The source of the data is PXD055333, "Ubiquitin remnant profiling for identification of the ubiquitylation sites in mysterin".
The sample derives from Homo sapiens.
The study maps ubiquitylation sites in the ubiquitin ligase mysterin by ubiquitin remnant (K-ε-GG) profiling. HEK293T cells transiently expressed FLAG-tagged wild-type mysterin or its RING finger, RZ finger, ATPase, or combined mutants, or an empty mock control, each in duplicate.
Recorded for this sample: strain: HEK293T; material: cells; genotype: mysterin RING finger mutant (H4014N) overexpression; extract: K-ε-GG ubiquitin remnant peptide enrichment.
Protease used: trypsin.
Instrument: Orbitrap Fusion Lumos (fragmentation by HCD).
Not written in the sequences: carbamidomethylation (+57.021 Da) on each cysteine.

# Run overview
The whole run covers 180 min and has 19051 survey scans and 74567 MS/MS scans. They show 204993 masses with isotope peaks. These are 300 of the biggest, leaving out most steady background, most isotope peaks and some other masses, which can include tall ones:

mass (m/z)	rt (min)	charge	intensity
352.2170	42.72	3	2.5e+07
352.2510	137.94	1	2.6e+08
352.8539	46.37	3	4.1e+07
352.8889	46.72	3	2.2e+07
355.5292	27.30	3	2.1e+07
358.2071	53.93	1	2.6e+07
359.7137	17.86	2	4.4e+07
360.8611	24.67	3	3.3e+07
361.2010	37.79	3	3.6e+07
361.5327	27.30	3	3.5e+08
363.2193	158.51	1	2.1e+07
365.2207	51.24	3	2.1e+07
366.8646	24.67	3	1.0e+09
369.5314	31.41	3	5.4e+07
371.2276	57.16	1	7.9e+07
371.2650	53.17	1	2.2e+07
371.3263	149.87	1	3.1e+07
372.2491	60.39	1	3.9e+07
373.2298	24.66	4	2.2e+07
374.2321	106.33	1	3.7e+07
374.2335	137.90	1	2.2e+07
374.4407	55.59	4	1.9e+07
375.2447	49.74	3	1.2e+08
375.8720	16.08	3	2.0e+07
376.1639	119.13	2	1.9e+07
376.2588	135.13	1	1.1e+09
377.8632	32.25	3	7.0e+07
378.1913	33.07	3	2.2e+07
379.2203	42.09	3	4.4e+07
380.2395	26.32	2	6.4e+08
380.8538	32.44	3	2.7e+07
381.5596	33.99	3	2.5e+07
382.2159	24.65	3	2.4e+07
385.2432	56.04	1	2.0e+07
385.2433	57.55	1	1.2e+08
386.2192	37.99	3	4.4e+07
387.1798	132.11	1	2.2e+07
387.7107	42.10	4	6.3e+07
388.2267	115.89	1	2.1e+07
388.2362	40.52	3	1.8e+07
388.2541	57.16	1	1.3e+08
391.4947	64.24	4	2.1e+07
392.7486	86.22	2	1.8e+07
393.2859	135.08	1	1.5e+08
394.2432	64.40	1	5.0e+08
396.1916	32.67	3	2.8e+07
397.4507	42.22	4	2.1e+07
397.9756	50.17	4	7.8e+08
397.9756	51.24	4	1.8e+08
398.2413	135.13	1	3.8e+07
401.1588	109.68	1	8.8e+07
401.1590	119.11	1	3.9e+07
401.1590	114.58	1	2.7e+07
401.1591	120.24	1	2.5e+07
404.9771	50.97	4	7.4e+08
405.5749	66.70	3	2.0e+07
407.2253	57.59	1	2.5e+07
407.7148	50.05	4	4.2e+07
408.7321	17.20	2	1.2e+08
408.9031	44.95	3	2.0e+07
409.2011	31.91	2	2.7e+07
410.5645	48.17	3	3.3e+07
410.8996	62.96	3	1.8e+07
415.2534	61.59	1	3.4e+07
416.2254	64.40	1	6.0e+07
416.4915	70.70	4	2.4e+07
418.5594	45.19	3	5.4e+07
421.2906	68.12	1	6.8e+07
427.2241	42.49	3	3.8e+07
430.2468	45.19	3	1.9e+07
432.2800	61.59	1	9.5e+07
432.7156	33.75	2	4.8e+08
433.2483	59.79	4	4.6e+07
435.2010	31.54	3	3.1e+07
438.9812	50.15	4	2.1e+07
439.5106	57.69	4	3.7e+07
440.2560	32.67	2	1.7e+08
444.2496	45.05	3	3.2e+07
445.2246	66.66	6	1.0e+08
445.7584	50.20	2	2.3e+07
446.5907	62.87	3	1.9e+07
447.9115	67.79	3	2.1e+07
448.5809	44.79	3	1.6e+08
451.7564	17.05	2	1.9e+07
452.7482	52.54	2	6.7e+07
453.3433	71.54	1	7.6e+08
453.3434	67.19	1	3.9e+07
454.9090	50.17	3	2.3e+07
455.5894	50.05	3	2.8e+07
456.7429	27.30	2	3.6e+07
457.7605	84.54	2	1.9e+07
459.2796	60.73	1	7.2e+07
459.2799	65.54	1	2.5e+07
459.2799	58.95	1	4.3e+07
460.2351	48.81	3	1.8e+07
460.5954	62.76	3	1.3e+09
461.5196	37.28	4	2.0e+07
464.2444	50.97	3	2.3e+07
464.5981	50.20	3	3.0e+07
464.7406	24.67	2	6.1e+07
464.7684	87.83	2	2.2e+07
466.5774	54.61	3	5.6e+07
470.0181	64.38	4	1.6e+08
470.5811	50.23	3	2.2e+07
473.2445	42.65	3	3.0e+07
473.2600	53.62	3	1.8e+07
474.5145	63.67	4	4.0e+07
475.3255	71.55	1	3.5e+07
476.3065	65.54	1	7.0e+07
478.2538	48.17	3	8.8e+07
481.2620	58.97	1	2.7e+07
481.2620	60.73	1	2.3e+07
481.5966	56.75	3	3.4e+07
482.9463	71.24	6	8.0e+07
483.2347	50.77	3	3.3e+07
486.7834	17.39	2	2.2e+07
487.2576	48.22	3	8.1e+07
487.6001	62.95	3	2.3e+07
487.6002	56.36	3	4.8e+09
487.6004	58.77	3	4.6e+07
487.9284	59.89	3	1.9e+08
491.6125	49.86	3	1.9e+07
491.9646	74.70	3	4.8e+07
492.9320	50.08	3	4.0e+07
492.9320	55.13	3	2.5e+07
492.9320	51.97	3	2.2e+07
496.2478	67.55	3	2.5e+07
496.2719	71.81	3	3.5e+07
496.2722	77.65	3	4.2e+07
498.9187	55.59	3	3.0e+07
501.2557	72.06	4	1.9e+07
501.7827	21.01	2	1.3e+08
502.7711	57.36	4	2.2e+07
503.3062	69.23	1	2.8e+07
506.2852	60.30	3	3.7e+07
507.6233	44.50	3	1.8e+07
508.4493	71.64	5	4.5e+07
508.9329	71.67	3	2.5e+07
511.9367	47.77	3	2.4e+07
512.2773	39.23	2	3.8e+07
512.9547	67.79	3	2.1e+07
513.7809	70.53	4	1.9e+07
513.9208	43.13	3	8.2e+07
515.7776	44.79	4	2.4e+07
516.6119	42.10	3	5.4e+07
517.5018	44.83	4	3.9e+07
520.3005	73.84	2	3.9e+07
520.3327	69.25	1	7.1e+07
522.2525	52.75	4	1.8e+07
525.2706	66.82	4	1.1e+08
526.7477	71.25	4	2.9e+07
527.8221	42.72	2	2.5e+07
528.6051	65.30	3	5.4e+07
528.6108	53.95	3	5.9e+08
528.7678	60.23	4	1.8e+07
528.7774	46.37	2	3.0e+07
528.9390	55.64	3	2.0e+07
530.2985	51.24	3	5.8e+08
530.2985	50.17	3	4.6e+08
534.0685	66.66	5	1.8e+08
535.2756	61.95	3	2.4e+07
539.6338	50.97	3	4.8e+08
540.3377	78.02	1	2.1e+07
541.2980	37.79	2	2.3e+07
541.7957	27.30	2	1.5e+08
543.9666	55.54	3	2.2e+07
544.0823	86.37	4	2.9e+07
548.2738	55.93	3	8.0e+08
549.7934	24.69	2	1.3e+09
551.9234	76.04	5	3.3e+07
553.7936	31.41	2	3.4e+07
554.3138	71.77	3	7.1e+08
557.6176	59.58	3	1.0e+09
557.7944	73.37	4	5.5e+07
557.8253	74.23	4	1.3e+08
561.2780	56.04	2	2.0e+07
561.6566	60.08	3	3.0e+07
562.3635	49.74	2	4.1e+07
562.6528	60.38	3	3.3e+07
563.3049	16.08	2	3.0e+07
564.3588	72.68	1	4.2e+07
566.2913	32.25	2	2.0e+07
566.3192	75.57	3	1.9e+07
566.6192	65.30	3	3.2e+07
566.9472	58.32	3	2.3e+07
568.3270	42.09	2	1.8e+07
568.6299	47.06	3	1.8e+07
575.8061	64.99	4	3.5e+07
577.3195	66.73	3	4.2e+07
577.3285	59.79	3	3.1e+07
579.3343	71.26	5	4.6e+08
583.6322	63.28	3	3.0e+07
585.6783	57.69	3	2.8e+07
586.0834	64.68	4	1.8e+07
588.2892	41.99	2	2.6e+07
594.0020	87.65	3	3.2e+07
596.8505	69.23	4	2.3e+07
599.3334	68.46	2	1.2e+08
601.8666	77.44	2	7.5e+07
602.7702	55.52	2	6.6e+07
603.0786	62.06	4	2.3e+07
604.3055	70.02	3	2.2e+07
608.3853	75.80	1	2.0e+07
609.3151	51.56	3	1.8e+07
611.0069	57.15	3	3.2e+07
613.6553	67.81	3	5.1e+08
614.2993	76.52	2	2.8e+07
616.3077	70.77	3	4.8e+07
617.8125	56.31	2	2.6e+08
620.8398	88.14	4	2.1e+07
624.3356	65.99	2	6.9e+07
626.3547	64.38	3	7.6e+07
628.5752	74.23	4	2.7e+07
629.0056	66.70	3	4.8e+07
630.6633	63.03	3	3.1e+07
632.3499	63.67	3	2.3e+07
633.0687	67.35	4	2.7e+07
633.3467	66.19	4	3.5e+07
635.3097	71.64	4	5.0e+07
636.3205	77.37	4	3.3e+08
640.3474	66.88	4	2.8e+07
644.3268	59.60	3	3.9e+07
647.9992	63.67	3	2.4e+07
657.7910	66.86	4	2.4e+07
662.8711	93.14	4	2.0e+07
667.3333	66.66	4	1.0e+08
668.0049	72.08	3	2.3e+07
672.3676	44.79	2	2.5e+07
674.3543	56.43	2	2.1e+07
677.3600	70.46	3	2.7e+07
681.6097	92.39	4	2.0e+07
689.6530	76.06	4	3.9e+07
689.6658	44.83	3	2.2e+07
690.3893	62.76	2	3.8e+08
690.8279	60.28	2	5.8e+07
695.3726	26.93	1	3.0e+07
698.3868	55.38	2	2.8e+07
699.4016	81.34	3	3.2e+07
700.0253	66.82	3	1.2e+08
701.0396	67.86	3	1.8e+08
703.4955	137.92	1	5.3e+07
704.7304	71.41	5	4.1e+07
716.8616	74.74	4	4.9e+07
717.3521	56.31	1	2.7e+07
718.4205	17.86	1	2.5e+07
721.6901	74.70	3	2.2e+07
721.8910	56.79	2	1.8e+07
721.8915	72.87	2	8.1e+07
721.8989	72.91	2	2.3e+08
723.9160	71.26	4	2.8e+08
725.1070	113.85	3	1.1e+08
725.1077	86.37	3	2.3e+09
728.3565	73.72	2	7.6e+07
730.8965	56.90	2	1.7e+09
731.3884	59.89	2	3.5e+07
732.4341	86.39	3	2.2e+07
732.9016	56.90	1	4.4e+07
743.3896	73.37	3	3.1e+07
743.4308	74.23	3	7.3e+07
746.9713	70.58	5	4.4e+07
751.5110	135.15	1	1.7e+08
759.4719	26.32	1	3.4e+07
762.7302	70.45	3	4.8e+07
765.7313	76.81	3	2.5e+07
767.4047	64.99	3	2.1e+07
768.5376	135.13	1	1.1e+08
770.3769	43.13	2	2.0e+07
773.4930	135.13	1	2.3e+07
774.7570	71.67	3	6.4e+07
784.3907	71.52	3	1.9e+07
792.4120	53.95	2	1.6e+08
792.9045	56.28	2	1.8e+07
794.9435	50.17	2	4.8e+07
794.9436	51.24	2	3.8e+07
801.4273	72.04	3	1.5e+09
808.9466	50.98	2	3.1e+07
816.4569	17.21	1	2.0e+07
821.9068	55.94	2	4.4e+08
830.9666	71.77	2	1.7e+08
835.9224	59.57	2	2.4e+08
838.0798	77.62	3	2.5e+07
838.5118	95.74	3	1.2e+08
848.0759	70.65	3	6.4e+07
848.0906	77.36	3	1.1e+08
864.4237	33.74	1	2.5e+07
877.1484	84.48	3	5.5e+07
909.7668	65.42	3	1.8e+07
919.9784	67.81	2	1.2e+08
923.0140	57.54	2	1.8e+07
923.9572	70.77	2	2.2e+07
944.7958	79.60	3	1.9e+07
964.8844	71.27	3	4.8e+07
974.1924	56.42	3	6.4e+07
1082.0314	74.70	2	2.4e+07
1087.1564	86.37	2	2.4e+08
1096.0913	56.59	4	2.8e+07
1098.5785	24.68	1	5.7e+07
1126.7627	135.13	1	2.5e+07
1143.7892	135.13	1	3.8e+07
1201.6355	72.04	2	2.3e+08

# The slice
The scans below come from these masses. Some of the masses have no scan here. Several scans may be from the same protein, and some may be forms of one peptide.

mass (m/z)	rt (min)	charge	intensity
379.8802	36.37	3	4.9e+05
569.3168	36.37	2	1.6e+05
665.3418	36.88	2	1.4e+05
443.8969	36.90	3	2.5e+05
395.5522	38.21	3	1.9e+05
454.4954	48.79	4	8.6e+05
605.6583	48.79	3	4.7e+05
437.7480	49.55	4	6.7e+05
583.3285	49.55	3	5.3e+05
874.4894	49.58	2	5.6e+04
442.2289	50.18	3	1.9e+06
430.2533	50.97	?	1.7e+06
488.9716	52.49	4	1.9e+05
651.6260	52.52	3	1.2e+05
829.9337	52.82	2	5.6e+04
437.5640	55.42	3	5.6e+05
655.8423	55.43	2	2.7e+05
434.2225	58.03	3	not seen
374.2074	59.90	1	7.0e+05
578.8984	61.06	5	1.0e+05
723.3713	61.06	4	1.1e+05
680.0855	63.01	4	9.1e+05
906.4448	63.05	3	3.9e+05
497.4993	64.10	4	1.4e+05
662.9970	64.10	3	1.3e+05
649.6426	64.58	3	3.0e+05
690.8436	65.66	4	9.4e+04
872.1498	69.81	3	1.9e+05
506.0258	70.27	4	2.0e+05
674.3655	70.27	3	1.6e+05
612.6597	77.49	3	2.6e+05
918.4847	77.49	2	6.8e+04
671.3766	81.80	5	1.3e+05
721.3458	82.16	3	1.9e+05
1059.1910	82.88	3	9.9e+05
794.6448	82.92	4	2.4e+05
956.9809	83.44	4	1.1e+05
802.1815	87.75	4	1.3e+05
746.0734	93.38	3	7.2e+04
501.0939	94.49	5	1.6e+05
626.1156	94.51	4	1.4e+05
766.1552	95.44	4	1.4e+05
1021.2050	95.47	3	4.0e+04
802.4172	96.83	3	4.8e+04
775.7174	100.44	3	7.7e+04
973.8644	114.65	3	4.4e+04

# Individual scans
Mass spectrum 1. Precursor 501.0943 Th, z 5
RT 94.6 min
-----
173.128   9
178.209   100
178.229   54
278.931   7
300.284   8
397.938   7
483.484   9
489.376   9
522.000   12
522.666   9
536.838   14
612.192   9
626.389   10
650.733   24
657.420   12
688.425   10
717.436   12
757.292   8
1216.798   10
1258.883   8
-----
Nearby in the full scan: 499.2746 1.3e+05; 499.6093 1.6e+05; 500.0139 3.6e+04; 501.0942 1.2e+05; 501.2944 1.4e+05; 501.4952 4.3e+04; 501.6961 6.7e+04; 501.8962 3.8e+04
Assignment: YSTSLSWIHLLKPLVHLQLPR - good
Protein: TBC1 domain family member 23 (TBC1D23, Q9NUY8)
Marked peaks: y16+++ at 650.733, y9++ at 536.838, y18+++ at 717.436, y13+++ at 522.000, y11++ at 657.420, y17+++ at 688.425, y5+ at 626.389

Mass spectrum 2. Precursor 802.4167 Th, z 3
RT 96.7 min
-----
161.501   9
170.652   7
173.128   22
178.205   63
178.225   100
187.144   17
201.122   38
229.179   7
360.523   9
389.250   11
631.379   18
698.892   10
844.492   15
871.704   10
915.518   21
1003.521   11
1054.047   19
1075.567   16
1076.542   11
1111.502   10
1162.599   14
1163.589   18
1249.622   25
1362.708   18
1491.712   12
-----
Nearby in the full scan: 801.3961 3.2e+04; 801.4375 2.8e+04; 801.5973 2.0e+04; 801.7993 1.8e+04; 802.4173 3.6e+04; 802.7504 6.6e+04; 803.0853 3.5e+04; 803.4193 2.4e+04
Assignment: SLVSDIGK(+114.04)ELSSCANVLELTR - good
Protein: Pseudouridylate synthase TRUB1 (TRUB1, Q8WWH5)
Marked peaks: b2+ at 201.122, y11+ at 1249.622, a2+ at 173.128, y8+ at 915.518, y5+ at 631.379, y12+ at 1362.708, y9+ at 1075.567, y7+ at 844.492, y10+ at 1162.599, y3+ at 389.250

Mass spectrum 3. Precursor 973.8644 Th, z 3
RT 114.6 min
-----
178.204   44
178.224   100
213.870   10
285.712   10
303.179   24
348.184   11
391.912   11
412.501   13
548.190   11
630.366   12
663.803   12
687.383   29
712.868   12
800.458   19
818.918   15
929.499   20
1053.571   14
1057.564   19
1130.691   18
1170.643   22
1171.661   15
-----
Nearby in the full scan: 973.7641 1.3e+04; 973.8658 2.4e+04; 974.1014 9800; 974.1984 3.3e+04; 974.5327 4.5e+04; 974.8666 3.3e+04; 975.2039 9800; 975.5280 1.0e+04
Assignment: AVDSPNIK(+114.04)AVDEAVILLQEIGVLDQR - good
Protein: ATP-dependent RNA helicase DHX30 (DHX30, Q7L2E3)
Marked peaks: y6+ at 687.383, y2+ at 303.179, y10+ at 1170.643, y8+ at 929.499, y9+ at 1057.564, y7+ at 800.458, b15++ at 818.918, b13++ at 712.868, y5+ at 630.366

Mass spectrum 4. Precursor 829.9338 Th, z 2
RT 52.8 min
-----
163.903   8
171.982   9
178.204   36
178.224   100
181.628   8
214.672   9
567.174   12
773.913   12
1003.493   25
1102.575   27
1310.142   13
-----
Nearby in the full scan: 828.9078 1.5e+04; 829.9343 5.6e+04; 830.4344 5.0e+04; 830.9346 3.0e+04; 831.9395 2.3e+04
Assignment: LSNK(+114.04)VEAIDVEEAK - tentative
Protein: DNA replication licensing factor MCM4 (MCM4, P33991), if the peptide is right
Marked peaks: y10+ at 1102.575, y9+ at 1003.493

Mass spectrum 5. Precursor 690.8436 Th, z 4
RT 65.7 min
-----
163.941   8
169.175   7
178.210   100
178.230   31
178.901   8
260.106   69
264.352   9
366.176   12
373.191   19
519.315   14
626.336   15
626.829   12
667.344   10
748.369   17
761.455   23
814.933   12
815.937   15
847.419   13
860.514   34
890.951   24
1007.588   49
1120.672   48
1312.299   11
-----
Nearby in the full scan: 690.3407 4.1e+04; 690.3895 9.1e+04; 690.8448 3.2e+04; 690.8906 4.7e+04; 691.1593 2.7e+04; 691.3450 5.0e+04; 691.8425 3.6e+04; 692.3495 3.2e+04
Assignment: HDIPDLGTMSEAK(+114.04)PHLITHGFSSR - tentative
Protein: U3 small nucleolar ribonucleoprotein protein IMP4 (IMP4, Q96G21), if the peptide is right
Marked peaks: y15++ at 890.951, b7+ at 748.369, y11++ at 626.336, b3+ at 366.176

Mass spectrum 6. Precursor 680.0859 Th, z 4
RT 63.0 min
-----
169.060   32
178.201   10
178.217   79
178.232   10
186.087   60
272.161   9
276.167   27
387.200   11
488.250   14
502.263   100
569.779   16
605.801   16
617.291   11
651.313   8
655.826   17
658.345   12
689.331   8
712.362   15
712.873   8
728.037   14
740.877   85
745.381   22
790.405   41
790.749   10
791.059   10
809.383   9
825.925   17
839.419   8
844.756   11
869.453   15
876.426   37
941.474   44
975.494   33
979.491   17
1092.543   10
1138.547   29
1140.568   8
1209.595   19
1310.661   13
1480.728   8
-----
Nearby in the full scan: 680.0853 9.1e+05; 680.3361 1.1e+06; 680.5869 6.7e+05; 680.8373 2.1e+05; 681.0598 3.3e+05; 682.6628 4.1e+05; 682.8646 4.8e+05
Assignment: GQYTSGK(+114.04)GSSAVGLTAYVMKDPETR - firm
Protein: DNA replication licensing factor MCM4 (MCM4, P33991)
Marked peaks: y4+ at 502.263, y13++ at 740.877, b2+ at 186.087, y18++ at 941.474, y14++ at 790.405, y7+ at 876.426, y8+ at 975.494, b2-NH3+ at 169.060, y9+ at 1138.547, y2+ at 276.167, y6+ at 745.381, y10+ at 1209.595, y11++ at 655.826, y15++ at 825.925, y9++ at 569.779, y16++ at 869.453, y12++ at 712.362, y8++ at 488.250, y11+ at 1310.661, y23+++ at 844.756, y3-H2O+ at 387.200, y5+ at 617.291, GLT internal at 272.161, y13+ at 1480.728

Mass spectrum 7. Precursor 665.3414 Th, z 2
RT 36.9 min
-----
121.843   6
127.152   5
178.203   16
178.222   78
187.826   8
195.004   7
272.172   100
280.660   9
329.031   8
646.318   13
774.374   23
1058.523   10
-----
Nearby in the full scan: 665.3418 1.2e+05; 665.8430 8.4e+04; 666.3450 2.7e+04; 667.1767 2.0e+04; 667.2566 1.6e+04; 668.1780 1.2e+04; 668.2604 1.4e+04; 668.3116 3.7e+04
Assignment: EALK(+114.04)QSATDPR - good
Protein: DNA replication licensing factor MCM4 (MCM4, P33991)
Marked peaks: y2+ at 272.172, y7+ at 774.374, y6+ at 646.318, b9+ at 1058.523

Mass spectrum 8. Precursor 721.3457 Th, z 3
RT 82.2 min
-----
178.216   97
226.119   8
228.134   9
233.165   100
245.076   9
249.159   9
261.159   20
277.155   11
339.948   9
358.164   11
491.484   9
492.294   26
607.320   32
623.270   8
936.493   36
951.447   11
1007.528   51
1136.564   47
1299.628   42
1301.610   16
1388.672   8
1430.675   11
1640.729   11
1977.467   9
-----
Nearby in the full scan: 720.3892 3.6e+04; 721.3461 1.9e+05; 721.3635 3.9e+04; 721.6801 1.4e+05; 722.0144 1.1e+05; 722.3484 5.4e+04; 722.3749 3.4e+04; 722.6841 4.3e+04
Assignment: FIEDLNMYEASK(+114.04)DGLFR - firm
Protein: LIM domain-containing protein 1 (LIMD1, Q9UGP4)
Marked peaks: a2+ at 233.165, y8+ at 1007.528, y9+ at 1136.564, y10+ at 1299.628, y7+ at 936.493, y5+ at 607.320, y4+ at 492.294, b2+ at 261.159, IED internal at 358.164, y15++ at 951.447, y11+ at 1430.675, LN internal at 228.134, ED internal at 245.076

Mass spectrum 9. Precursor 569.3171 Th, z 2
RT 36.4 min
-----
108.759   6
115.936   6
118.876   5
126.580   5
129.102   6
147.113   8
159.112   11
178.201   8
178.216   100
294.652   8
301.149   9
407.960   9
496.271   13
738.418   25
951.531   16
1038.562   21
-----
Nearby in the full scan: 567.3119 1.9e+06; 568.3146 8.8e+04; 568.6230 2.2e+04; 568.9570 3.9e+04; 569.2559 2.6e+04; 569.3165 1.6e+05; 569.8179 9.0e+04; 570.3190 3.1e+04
Assignment: VSNVK(+114.04)SVYK - firm
Protein: DNA replication licensing factor MCM4 (MCM4, P33991)
Marked peaks: y5+ at 738.418, y8+ at 1038.562, y7+ at 951.531, y4+ at 496.271, a2+ at 159.112, b3+ at 301.149, y1+ at 147.113, y1-H2O+ at 129.102

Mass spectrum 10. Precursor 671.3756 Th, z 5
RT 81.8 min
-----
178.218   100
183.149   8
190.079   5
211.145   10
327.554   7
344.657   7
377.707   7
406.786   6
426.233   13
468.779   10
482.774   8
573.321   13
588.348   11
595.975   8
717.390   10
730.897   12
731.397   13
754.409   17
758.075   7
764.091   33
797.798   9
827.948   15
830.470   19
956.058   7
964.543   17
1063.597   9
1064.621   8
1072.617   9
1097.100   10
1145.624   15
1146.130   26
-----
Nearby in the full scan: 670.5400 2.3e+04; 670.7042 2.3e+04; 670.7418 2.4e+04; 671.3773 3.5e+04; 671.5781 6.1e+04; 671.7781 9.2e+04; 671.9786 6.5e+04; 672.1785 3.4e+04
Assignment: VRLPCQPLVPGPELRPSAAELK(+114.04)LEALTQR - good
Protein: LIM domain-containing protein 1 (LIMD1, Q9UGP4)
Marked peaks: y20+++ at 764.091, y20++ 13C at 1146.130, y7+ at 830.470, b8+ at 964.543, b6+ at 754.409, y20++ at 1145.624, b7++ at 426.233, y5+ at 588.348, y6+ at 717.390, y19++ at 1097.100, b9+ at 1063.597, y8+ at 1072.617, b8++ at 482.774, b6++ at 377.707

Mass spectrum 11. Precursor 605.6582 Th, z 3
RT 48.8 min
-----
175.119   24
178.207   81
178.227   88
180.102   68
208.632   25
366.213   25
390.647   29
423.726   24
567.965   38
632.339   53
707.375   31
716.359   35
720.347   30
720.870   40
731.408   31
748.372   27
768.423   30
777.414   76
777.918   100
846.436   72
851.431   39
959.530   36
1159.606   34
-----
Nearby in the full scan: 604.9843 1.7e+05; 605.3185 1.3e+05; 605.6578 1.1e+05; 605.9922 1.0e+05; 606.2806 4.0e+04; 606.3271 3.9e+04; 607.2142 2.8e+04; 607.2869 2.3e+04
Assignment: LSNK(+114.04)VEAIDVEEAKR - firm
Protein: DNA replication licensing factor MCM4 (MCM4, P33991)
Marked peaks: y7+ at 846.436, y5+ at 632.339, y14++ at 851.431, y14+++ at 567.965, y8+ at 959.530, y10+ at 1159.606, y6+ at 731.408, b13-NH3++ at 748.372, y6++ at 366.213, y1+ at 175.119, y7++ at 423.726

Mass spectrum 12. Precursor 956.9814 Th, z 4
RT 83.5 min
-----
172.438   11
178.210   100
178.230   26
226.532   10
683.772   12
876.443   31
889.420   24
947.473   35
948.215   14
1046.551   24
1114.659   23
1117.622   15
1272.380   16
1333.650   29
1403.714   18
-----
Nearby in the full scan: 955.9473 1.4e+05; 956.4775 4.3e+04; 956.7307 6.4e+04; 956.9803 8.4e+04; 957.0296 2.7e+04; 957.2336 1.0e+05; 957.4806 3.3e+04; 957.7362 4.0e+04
Assignment: QRPDLGSAQK(+114.04)GLQVDLQSDGAAAEDIVASEQSLGQK selected as M+1 - tentative
Protein: DNA replication licensing factor MCM4 (MCM4, P33991), if the peptide is right
Marked peaks: y9+ at 947.473, y8+ at 876.443, y10+ at 1046.551, y13+ at 1403.714

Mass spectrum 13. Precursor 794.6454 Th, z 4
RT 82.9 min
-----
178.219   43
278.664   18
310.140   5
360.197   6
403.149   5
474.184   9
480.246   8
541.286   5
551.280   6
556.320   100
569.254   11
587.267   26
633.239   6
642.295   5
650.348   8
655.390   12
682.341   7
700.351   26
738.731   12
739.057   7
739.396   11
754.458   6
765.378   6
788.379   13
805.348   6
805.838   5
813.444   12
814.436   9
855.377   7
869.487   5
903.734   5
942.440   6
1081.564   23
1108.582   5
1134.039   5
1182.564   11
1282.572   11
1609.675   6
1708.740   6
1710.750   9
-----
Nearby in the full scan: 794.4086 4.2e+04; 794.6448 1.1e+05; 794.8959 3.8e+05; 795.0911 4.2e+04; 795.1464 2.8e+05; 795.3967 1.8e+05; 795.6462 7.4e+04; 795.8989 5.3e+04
Assignment: SGEEALIIPPDAVAVDCK(+114.04)DPDDVVPVGQR - good
Protein: Integral membrane protein 2B (ITM2B, Q9Y287)
Marked peaks: y5+ at 556.320, b7+ at 700.351, b6+ at 587.267, y10+ at 1081.564, y5++ at 278.664, y21+++ at 788.379, b8+ at 813.444, y6+ at 655.390, b6-H2O+ at 569.254, b5+ at 474.184, y12+++ at 480.246, b7-H2O+ at 682.341, y16++ at 942.440, y7+ at 754.458, y3+ at 360.197, PPDAVA internal at 551.280, b4+ at 403.149, y10++ at 541.286, y8+ at 869.487, PPD internal at 310.140

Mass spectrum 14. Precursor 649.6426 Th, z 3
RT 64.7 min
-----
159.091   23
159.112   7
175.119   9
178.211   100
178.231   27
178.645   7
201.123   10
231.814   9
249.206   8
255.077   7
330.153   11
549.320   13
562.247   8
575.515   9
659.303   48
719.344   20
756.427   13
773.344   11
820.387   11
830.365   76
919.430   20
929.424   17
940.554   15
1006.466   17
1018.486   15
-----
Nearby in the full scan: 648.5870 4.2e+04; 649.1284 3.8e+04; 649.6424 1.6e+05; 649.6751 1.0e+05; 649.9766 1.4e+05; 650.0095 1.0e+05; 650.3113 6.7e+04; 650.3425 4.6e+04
Assignment: DLK(+114.04)TMTDVVGNPEEER - good
Protein: SWI/SNF-related matrix-associated actin-dependent regulator of chromatin subfamily D member 1 (SMARCD1, Q96GM5)
Marked peaks: y7+ at 830.365, y5+ at 659.303, b7+ at 919.430, y8+ at 929.424, b8+ at 1018.486, y5++ at 330.153, y6+ at 773.344, a2+ at 201.123, y1+ at 175.119, y4+ at 562.247

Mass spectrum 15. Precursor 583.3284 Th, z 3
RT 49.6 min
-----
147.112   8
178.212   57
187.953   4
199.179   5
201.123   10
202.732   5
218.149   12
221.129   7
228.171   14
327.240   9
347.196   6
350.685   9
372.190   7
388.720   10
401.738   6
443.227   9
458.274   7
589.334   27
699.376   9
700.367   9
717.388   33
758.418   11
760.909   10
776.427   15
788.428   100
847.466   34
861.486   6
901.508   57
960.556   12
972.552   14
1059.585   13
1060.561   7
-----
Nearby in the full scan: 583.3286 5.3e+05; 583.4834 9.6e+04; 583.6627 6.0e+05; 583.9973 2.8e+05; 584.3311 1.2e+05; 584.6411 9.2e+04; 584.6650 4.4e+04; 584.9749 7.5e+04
Assignment: VKVTFNSALAQK(+114.04)EAK - firm
Protein: Integral membrane protein 2B (ITM2B, Q9Y287)
Marked peaks: y6+ at 788.428, y7+ at 901.508, b8+ at 847.466, y5+ at 717.388, y4+ at 589.334, b7+ at 776.427, b2+ at 228.171, y8+ at 972.552, y9+ at 1059.585, y2+ at 218.149, b9+ at 960.556, b7-H2O+ at 758.418, y13++ at 760.909, b7++ at 388.720, y2-NH3+ at 201.123, y5-H2O+ at 699.376, K(+114.04)EA internal at 443.227, y5-NH3++ at 350.685, b3+ at 327.240, y5-NH3+ at 700.367, y1+ at 147.112, K(+114.04)E internal at 372.190, y3+ at 347.196

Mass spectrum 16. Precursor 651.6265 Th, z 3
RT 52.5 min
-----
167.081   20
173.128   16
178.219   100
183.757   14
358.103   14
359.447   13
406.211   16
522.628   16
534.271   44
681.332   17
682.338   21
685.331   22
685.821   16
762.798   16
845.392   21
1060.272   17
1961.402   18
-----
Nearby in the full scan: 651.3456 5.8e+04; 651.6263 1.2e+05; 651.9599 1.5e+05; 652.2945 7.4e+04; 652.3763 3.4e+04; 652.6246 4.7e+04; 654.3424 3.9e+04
Assignment: EMDAHPK(+114.04)ADYFGACVK - good
Protein: LIM domain-containing protein 1 (LIMD1, Q9UGP4)
Marked peaks: y5+ at 534.271, y11++ at 685.331, y6+ at 681.332, y3+ at 406.211, b3-H2O+ at 358.103

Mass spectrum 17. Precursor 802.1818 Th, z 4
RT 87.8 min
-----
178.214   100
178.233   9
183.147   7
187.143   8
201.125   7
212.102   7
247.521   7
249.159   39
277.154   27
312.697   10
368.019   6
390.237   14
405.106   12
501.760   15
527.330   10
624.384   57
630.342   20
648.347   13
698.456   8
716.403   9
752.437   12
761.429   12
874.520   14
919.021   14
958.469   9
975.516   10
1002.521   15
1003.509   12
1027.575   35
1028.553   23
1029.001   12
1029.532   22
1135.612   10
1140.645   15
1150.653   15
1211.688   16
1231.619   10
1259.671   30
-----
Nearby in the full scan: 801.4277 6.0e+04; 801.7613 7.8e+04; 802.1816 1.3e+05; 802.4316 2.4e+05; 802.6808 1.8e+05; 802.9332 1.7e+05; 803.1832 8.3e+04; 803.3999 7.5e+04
Assignment: YLILPVHSNIPMMDQK(+114.04)AIFQQPPVGVR - good
Protein: ATP-dependent RNA helicase DHX30 (DHX30, Q7L2E3)
Marked peaks: y6+ at 624.384, a2+ at 249.159, y9+ at 1027.575, b2+ at 277.154, y11+ at 1211.688, b10+ at 1150.653, y10+ at 1140.645, b3+ at 390.237, PVHSNI internal at 648.347, y7+ at 752.437, y6++ at 312.697, y5+ at 527.330

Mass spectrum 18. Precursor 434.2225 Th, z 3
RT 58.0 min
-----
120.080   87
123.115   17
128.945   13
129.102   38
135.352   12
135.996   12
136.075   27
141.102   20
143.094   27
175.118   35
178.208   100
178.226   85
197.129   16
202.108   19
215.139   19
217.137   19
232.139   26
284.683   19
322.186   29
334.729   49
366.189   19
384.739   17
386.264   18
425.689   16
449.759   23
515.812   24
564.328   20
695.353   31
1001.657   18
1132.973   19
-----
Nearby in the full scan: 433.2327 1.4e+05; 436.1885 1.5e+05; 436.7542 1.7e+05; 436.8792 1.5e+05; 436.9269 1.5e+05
Assignment: not identified

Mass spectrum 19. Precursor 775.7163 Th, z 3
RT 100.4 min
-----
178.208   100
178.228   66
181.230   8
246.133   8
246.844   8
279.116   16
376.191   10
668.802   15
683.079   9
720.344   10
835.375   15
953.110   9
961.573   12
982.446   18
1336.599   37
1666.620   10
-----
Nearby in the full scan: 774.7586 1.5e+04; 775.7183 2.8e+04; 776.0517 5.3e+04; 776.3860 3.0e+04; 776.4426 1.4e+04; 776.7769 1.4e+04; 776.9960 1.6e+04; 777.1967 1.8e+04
Assignment: FMLVLASNLPEQFDCAINSR - good
Protein: ATPase family AAA domain-containing protein 3B (ATAD3B, Q5T9A4)
Marked peaks: y11+ at 1336.599, y8+ at 982.446, b2+ at 279.116, y11++ at 668.802, y7+ at 835.375, y6+ at 720.344, y3+ at 376.191

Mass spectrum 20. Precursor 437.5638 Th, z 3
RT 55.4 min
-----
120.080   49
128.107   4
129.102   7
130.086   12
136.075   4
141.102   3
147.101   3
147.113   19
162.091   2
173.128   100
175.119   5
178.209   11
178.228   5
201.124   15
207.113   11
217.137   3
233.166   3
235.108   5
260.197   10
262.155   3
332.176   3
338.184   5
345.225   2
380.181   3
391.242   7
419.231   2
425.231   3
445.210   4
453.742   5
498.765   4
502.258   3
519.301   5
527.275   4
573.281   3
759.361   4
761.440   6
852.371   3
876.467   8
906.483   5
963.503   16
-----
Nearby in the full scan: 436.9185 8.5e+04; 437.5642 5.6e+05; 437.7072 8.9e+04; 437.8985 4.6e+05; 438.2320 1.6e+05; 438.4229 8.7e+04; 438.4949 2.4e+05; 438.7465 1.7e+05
Assignment: SLFSDK(+114.04)QMIK - firm
Protein: DNA replication licensing factor MCM4 (MCM4, P33991)
Marked peaks: a2+ at 173.128, imm F at 120.080, y1+ at 147.113, y7+ at 963.503, b2+ at 201.124, y1-NH3+ at 130.086, FS-CO internal at 207.113, y2+ at 260.197, y6+ at 876.467, y1-H2O+ at 129.102, y3+ at 391.242, y5+ at 761.440, FS internal at 235.108, y4+ at 519.301, SDK(+114.04) internal at 445.210

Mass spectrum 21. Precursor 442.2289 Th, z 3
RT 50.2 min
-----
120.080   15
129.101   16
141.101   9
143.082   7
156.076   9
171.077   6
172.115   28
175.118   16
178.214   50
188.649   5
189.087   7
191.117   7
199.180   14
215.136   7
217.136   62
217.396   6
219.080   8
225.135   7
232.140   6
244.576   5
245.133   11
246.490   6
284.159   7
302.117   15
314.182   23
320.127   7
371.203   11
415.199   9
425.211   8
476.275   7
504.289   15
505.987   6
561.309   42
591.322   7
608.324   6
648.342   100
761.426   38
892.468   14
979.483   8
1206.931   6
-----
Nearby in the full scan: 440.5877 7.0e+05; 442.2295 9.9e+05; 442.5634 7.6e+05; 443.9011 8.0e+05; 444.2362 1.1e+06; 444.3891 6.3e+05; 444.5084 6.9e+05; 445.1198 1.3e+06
Assignment: MLTSMLSGSK(+114.04)R - firm
Protein: Pseudouridylate synthase TRUB1 (TRUB1, Q8WWH5)
Marked peaks: y5+ at 648.342, a2+ at 217.136, y4+ at 561.309, y6+ at 761.426, y1+ at 175.118, TSM-H2O internal at 302.117, y3+ at 504.289, y7+ at 892.468, b2+ at 245.133, b4-H2O+ at 415.199, SM internal at 219.080, TSM internal at 320.127, TS internal at 189.087, TS-H2O internal at 171.077

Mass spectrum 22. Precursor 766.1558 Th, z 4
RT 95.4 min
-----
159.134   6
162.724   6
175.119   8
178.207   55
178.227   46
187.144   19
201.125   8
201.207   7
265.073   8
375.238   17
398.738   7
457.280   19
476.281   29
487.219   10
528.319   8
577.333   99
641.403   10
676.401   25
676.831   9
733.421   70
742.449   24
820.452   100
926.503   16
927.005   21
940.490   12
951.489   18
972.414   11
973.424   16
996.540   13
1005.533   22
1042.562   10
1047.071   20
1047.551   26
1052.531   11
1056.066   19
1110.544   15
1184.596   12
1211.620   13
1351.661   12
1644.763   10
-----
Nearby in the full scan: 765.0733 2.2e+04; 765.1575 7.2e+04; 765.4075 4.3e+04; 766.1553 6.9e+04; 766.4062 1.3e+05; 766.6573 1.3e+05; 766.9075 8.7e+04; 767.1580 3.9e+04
Assignment: TLK(+114.04)LATPTYGDLNHLVSATMSGVTTSLR - good
Protein: Tubulin beta-3 chain (TUBB3, Q13509)
Marked peaks: y8+ at 820.452, y5+ at 577.333, y7+ at 733.421, y4+ at 476.281, b19-NH3++ at 1047.551, y6+ at 676.401, b6+ at 742.449, b18++ at 1005.533, b16++ 13C at 927.005, b19-H2O++ at 1047.071, a2+ at 187.144, b3+ at 457.280, b19++ at 1056.066, y9+ at 951.489, y3+ at 375.238, b16++ at 926.503, b18-H2O++ at 996.540, b22-H2O++ at 1184.596, y10+ at 1052.531, b5+ at 641.403, K(+114.04)LAT internal at 528.319, y1+ at 175.119, VT internal at 201.125

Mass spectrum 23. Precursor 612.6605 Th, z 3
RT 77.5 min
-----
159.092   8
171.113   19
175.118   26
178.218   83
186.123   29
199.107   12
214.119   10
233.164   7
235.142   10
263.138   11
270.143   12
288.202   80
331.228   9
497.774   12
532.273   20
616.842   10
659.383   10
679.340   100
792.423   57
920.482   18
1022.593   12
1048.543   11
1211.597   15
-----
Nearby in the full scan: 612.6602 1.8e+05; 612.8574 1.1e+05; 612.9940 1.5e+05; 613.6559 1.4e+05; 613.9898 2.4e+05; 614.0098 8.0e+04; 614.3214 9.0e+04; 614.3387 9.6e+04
Assignment: TPALK(+114.04)YQQLFEDIR - firm
Protein: DNA replication licensing factor MCM4 (MCM4, P33991)
Marked peaks: y5+ at 679.340, y2+ at 288.202, y6+ at 792.423, y1+ at 175.118, y4+ at 532.273, a2+ at 171.113, y7+ at 920.482, y9+ at 1211.597, b3+ at 270.143, b2+ at 199.107, y8+ at 1048.543

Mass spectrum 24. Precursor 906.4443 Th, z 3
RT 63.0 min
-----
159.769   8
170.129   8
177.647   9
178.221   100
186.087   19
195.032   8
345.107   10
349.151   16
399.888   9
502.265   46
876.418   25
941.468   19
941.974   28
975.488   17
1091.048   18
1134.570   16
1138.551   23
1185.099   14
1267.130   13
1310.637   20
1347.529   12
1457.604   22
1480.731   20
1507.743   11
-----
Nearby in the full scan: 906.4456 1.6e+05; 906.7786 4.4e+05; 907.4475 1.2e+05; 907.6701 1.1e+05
Same neutral mass as scan 6, at another charge and at about the same time. Shared peaks include that scan's b2+, y4+, y7+, y8+, y9+, y11+, y13+ and y18++.
Assignment: GQYTSGK(+114.04)GSSAVGLTAYVMKDPETR - good
Protein: DNA replication licensing factor MCM4 (MCM4, P33991)
Marked peaks: y4+ at 502.265, y18++ 13C at 941.974, y7+ at 876.418, y9+ at 1138.551, y13+ at 1480.731, y11+ at 1310.637, b2+ at 186.087, y18++ at 941.468, y20++ at 1091.048, y8+ at 975.488, y21++ at 1134.570, b3+ at 349.151, y22++ at 1185.099

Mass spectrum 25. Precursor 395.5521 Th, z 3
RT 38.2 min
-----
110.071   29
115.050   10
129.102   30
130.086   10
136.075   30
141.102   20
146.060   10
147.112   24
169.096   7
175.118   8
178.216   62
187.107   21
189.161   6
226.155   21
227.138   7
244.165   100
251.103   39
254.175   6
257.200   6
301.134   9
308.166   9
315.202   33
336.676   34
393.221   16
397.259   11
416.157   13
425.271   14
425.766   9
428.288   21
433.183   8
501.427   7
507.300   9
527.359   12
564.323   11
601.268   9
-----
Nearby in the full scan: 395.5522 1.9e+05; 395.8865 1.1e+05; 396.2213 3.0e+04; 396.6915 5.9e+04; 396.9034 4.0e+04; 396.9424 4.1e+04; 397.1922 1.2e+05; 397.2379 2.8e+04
Assignment: DYHK(+114.04)VLAPK - firm
Protein: LIM domain-containing protein 1 (LIMD1, Q9UGP4)
Marked peaks: y2+ at 244.165, a2+ at 251.103, y3+ at 315.202, imm Y at 136.075, y1-H2O+ at 129.102, imm H at 110.071, y1+ at 147.112, y2-H2O+ at 226.155, y4+ at 428.288, AP-CO internal at 141.102, b3+ at 416.157, y5+ at 527.359, y1-NH3+ at 130.086, y2-NH3+ at 227.138, AP internal at 169.096

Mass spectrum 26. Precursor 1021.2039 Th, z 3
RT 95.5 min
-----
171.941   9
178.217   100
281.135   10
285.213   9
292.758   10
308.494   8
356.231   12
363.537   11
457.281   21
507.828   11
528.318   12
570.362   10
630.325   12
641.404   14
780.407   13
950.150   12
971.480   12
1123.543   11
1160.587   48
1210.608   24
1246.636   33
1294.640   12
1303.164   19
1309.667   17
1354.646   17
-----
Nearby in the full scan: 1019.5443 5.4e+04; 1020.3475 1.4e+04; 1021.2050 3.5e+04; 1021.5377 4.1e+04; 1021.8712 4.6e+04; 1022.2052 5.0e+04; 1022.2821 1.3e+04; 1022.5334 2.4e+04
Assignment: TLK(+114.04)LATPTYGDLNHLVSATMSGVTTSLR - good
Protein: Tubulin beta-3 chain (TUBB3, Q13509)
Marked peaks: y22++ at 1160.587, y24++ at 1246.636, y12+ at 1210.608, b3+ at 457.281, y25++ at 1303.164, y13+ at 1309.667, b5+ at 641.404, y15++ at 780.407, K(+114.04)LAT internal at 528.318, y19-NH3++ at 971.480, LK(+114.04) internal at 356.231, y25-NH3++ at 1294.640, b4+ at 570.362

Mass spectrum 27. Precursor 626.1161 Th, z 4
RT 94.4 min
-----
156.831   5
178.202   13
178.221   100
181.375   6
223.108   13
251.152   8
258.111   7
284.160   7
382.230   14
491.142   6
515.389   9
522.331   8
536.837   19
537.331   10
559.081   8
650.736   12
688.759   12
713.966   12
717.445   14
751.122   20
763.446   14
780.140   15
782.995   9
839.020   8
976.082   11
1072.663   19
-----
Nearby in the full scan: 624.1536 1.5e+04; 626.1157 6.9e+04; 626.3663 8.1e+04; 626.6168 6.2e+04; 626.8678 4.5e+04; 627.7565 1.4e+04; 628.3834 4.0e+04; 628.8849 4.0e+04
Same neutral mass as scan 1, in a different charge state and at about the same time. Recurring here: scan 1's y9++, y16+++ and y18+++.
Assignment: YSTSLSWIHLLKPLVHLQLPR - good
Protein: TBC1 domain family member 23 (TBC1D23, Q9NUY8)
Marked peaks: y19+++ at 751.122, y9+ at 1072.663, y9++ at 536.837, y20+++ at 780.140, y18+++ at 717.445, y6+ at 763.446, y6++ at 382.230, a2+ at 223.108, y16+++ at 650.736, y12++ at 713.966, IH internal at 251.152

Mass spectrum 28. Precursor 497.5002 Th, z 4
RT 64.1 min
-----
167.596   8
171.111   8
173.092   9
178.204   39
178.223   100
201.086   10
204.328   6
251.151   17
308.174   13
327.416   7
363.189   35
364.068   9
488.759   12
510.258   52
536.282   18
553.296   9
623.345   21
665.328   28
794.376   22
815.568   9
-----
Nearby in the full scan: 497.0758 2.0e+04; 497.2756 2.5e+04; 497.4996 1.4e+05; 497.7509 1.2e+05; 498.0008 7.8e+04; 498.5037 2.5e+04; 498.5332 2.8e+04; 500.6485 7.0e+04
Assignment: LHGLDEEAEQK(+114.04)LFSEK - firm
Protein: DNA replication licensing factor MCM4 (MCM4, P33991)
Marked peaks: y4+ at 510.258, y3+ at 363.189, b6+ at 665.328, b7+ at 794.376, y5+ at 623.345, b5+ at 536.282, b2+ at 251.151, b3+ at 308.174, y7-NH3++ at 488.759, EA internal at 201.086, y3-H2O++ at 173.092

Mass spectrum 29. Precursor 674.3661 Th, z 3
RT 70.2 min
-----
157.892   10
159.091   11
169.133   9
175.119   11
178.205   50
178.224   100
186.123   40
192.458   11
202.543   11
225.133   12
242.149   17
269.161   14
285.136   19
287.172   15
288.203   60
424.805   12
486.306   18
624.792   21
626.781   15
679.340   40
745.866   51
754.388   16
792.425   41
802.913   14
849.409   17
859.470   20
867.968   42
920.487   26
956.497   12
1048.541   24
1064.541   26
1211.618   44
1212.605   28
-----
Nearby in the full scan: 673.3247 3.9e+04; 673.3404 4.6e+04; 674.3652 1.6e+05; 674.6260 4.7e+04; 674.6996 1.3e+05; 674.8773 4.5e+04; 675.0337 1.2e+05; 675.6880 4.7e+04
Compared with scan 23, this peptide measures about 185.12 Da heavier. Recurring here: scan 23's y1+, y2+, y5+, y6+, y7+, y8+ and y9+.
Assignment: GKTPALK(+114.04)YQQLFEDIR - firm
Protein: DNA replication licensing factor MCM4 (MCM4, P33991)
Marked peaks: y2+ at 288.203, y9+ at 1211.618, y13++ at 867.968, y6+ at 792.425, b2+ at 186.123, y5+ at 679.340, y7+ at 920.487, y8+ at 1048.541, QL internal at 242.149, b3+ at 287.172, b3-H2O+ at 269.161, y1+ at 175.119

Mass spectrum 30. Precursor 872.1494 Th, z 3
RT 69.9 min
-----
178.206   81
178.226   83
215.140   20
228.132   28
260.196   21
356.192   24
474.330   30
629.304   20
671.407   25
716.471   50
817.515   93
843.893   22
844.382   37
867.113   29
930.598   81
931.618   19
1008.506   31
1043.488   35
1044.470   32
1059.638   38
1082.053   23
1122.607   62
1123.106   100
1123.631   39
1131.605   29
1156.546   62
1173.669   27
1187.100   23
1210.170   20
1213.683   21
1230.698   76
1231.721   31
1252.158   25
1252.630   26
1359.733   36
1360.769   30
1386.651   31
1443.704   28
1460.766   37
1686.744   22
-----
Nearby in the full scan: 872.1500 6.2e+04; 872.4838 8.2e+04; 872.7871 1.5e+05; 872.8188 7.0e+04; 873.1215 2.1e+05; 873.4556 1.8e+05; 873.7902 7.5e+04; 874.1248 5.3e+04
Assignment: none found

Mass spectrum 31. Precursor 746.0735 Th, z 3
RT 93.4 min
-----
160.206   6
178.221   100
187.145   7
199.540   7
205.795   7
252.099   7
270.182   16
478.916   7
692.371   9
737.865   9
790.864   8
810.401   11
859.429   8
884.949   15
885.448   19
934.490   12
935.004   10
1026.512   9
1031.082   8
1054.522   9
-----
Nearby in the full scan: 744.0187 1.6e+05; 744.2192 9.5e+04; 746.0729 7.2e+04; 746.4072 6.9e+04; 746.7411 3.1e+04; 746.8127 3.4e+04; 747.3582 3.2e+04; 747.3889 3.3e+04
Assignment: GVLVVGIGSGTK(+114.04)MLTSMLSGSK - tentative
Protein: Pseudouridylate synthase TRUB1 (TRUB1, Q8WWH5), if the peptide is right
Marked peaks: y17++ 13C at 885.448, b3+ at 270.182, y17++ at 884.949, y18++ at 934.490, y8+ at 810.401, y10+ at 1054.522

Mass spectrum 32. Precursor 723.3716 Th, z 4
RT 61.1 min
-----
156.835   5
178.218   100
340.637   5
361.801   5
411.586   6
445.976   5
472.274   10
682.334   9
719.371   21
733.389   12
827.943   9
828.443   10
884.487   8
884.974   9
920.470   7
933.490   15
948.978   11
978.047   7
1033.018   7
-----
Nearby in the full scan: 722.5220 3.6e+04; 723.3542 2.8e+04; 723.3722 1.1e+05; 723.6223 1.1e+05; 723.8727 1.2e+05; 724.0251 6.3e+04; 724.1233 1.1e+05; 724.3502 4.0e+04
Assignment: MSHGVGLQQNALK(+114.04)SSPHASLGGFPVEK - good
Protein: Homeobox protein Hox-D13 (HOXD13, P35453)
Marked peaks: y9+ at 933.490, y7+ at 733.389, y15++ 13C at 828.443, y4+ at 472.274, b7+ at 682.334, y15++ at 827.943, y16++ at 884.487, y26+++ at 920.470

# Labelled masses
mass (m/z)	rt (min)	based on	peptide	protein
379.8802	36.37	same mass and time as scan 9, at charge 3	VSNVK(+114.04)SVYK	MCM4
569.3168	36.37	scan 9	VSNVK(+114.04)SVYK	MCM4
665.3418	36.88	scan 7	EALK(+114.04)QSATDPR	MCM4
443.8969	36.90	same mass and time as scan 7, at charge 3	EALK(+114.04)QSATDPR	MCM4
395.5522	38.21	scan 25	DYHK(+114.04)VLAPK	LIMD1
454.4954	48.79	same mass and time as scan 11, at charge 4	LSNK(+114.04)VEAIDVEEAKR	MCM4
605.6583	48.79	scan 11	LSNK(+114.04)VEAIDVEEAKR	MCM4
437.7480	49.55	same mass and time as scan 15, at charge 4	VKVTFNSALAQK(+114.04)EAK	ITM2B
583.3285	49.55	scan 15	VKVTFNSALAQK(+114.04)EAK	ITM2B
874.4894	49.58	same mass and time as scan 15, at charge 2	VKVTFNSALAQK(+114.04)EAK	ITM2B
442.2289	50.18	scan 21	MLTSMLSGSK(+114.04)R	TRUB1
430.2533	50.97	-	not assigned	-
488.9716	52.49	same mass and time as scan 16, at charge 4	EMDAHPK(+114.04)ADYFGACVK	LIMD1
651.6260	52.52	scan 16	EMDAHPK(+114.04)ADYFGACVK	LIMD1
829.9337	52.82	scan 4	LSNK(+114.04)VEAIDVEEAK (uncertain)	MCM4, if the peptide is right
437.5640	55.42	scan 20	SLFSDK(+114.04)QMIK	MCM4
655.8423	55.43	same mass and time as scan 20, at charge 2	SLFSDK(+114.04)QMIK	MCM4
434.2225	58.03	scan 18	not assigned	-
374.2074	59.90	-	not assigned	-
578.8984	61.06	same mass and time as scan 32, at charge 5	MSHGVGLQQNALK(+114.04)SSPHASLGGFPVEK	HOXD13
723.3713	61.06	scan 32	MSHGVGLQQNALK(+114.04)SSPHASLGGFPVEK	HOXD13
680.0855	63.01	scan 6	GQYTSGK(+114.04)GSSAVGLTAYVMKDPETR	MCM4
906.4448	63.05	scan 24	GQYTSGK(+114.04)GSSAVGLTAYVMKDPETR	MCM4
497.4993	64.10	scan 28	LHGLDEEAEQK(+114.04)LFSEK	MCM4
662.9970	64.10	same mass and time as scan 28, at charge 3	LHGLDEEAEQK(+114.04)LFSEK	MCM4
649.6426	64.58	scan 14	DLK(+114.04)TMTDVVGNPEEER	SMARCD1
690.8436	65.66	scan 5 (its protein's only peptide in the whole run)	HDIPDLGTMSEAK(+114.04)PHLITHGFSSR (uncertain)	IMP4, if the peptide is right (rests on one peptide)
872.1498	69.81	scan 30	not assigned	-
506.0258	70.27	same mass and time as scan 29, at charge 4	GKTPALK(+114.04)YQQLFEDIR	MCM4
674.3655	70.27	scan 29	GKTPALK(+114.04)YQQLFEDIR	MCM4
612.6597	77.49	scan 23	TPALK(+114.04)YQQLFEDIR	MCM4
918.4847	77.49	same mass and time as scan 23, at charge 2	TPALK(+114.04)YQQLFEDIR	MCM4
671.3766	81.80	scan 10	VRLPCQPLVPGPELRPSAAELK(+114.04)LEALTQR	LIMD1
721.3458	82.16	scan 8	FIEDLNMYEASK(+114.04)DGLFR	LIMD1
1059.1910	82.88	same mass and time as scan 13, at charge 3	SGEEALIIPPDAVAVDCK(+114.04)DPDDVVPVGQR	ITM2B
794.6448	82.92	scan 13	SGEEALIIPPDAVAVDCK(+114.04)DPDDVVPVGQR	ITM2B
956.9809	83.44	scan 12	QRPDLGSAQK(+114.04)GLQVDLQSDGAAAEDIVASEQSLGQK selected as M+1 (uncertain)	MCM4, if the peptide is right
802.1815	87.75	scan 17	YLILPVHSNIPMMDQK(+114.04)AIFQQPPVGVR	DHX30
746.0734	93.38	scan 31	GVLVVGIGSGTK(+114.04)MLTSMLSGSK (uncertain)	TRUB1, if the peptide is right
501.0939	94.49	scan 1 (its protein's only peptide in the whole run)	YSTSLSWIHLLKPLVHLQLPR	TBC1D23 (rests on one peptide)
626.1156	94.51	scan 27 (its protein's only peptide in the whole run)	YSTSLSWIHLLKPLVHLQLPR	TBC1D23 (rests on one peptide)
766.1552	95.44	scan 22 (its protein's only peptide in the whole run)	TLK(+114.04)LATPTYGDLNHLVSATMSGVTTSLR	TUBB3 (rests on one peptide)
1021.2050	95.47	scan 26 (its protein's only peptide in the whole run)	TLK(+114.04)LATPTYGDLNHLVSATMSGVTTSLR	TUBB3 (rests on one peptide)
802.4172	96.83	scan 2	SLVSDIGK(+114.04)ELSSCANVLELTR	TRUB1
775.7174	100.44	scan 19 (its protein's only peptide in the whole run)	FMLVLASNLPEQFDCAINSR	ATAD3B (rests on one peptide)
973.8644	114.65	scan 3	AVDSPNIK(+114.04)AVDEAVILLQEIGVLDQR	DHX30

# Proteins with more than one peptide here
- Scans 2 and 21: 2 peptides of Pseudouridylate synthase TRUB1 (TRUB1, Q8WWH5). These scans cover residues 138-148 and 257-277 of its 349 residues. Scan 31 may belong here too.
- Scans 3 and 17: 2 peptides of ATP-dependent RNA helicase DHX30 (DHX30, Q7L2E3). These scans cover residues 699-725 and 839-864 of its 1194 residues.
- Scans 6, 7, 9, 11, 20, 23, 24, 28 and 29: 8 peptides of DNA replication licensing factor MCM4 (MCM4, P33991). These scans cover residues 344-353, 405-413, 429-444, 530-554, 749-763, 767-777 and 813-828 of its 863 residues. Scans 4 and 12 may belong here too.
- Scans 8, 10, 16 and 25: 4 peptides of LIM domain-containing protein 1 (LIMD1, Q9UGP4). These scans cover residues 14-30, 427-455, 459-474 and 588-596 of its 676 residues.
- Scans 13 and 15: 2 peptides of Integral membrane protein 2B (ITM2B, Q9Y287). These scans cover residues 2-16 and 22-50 of its 266 residues.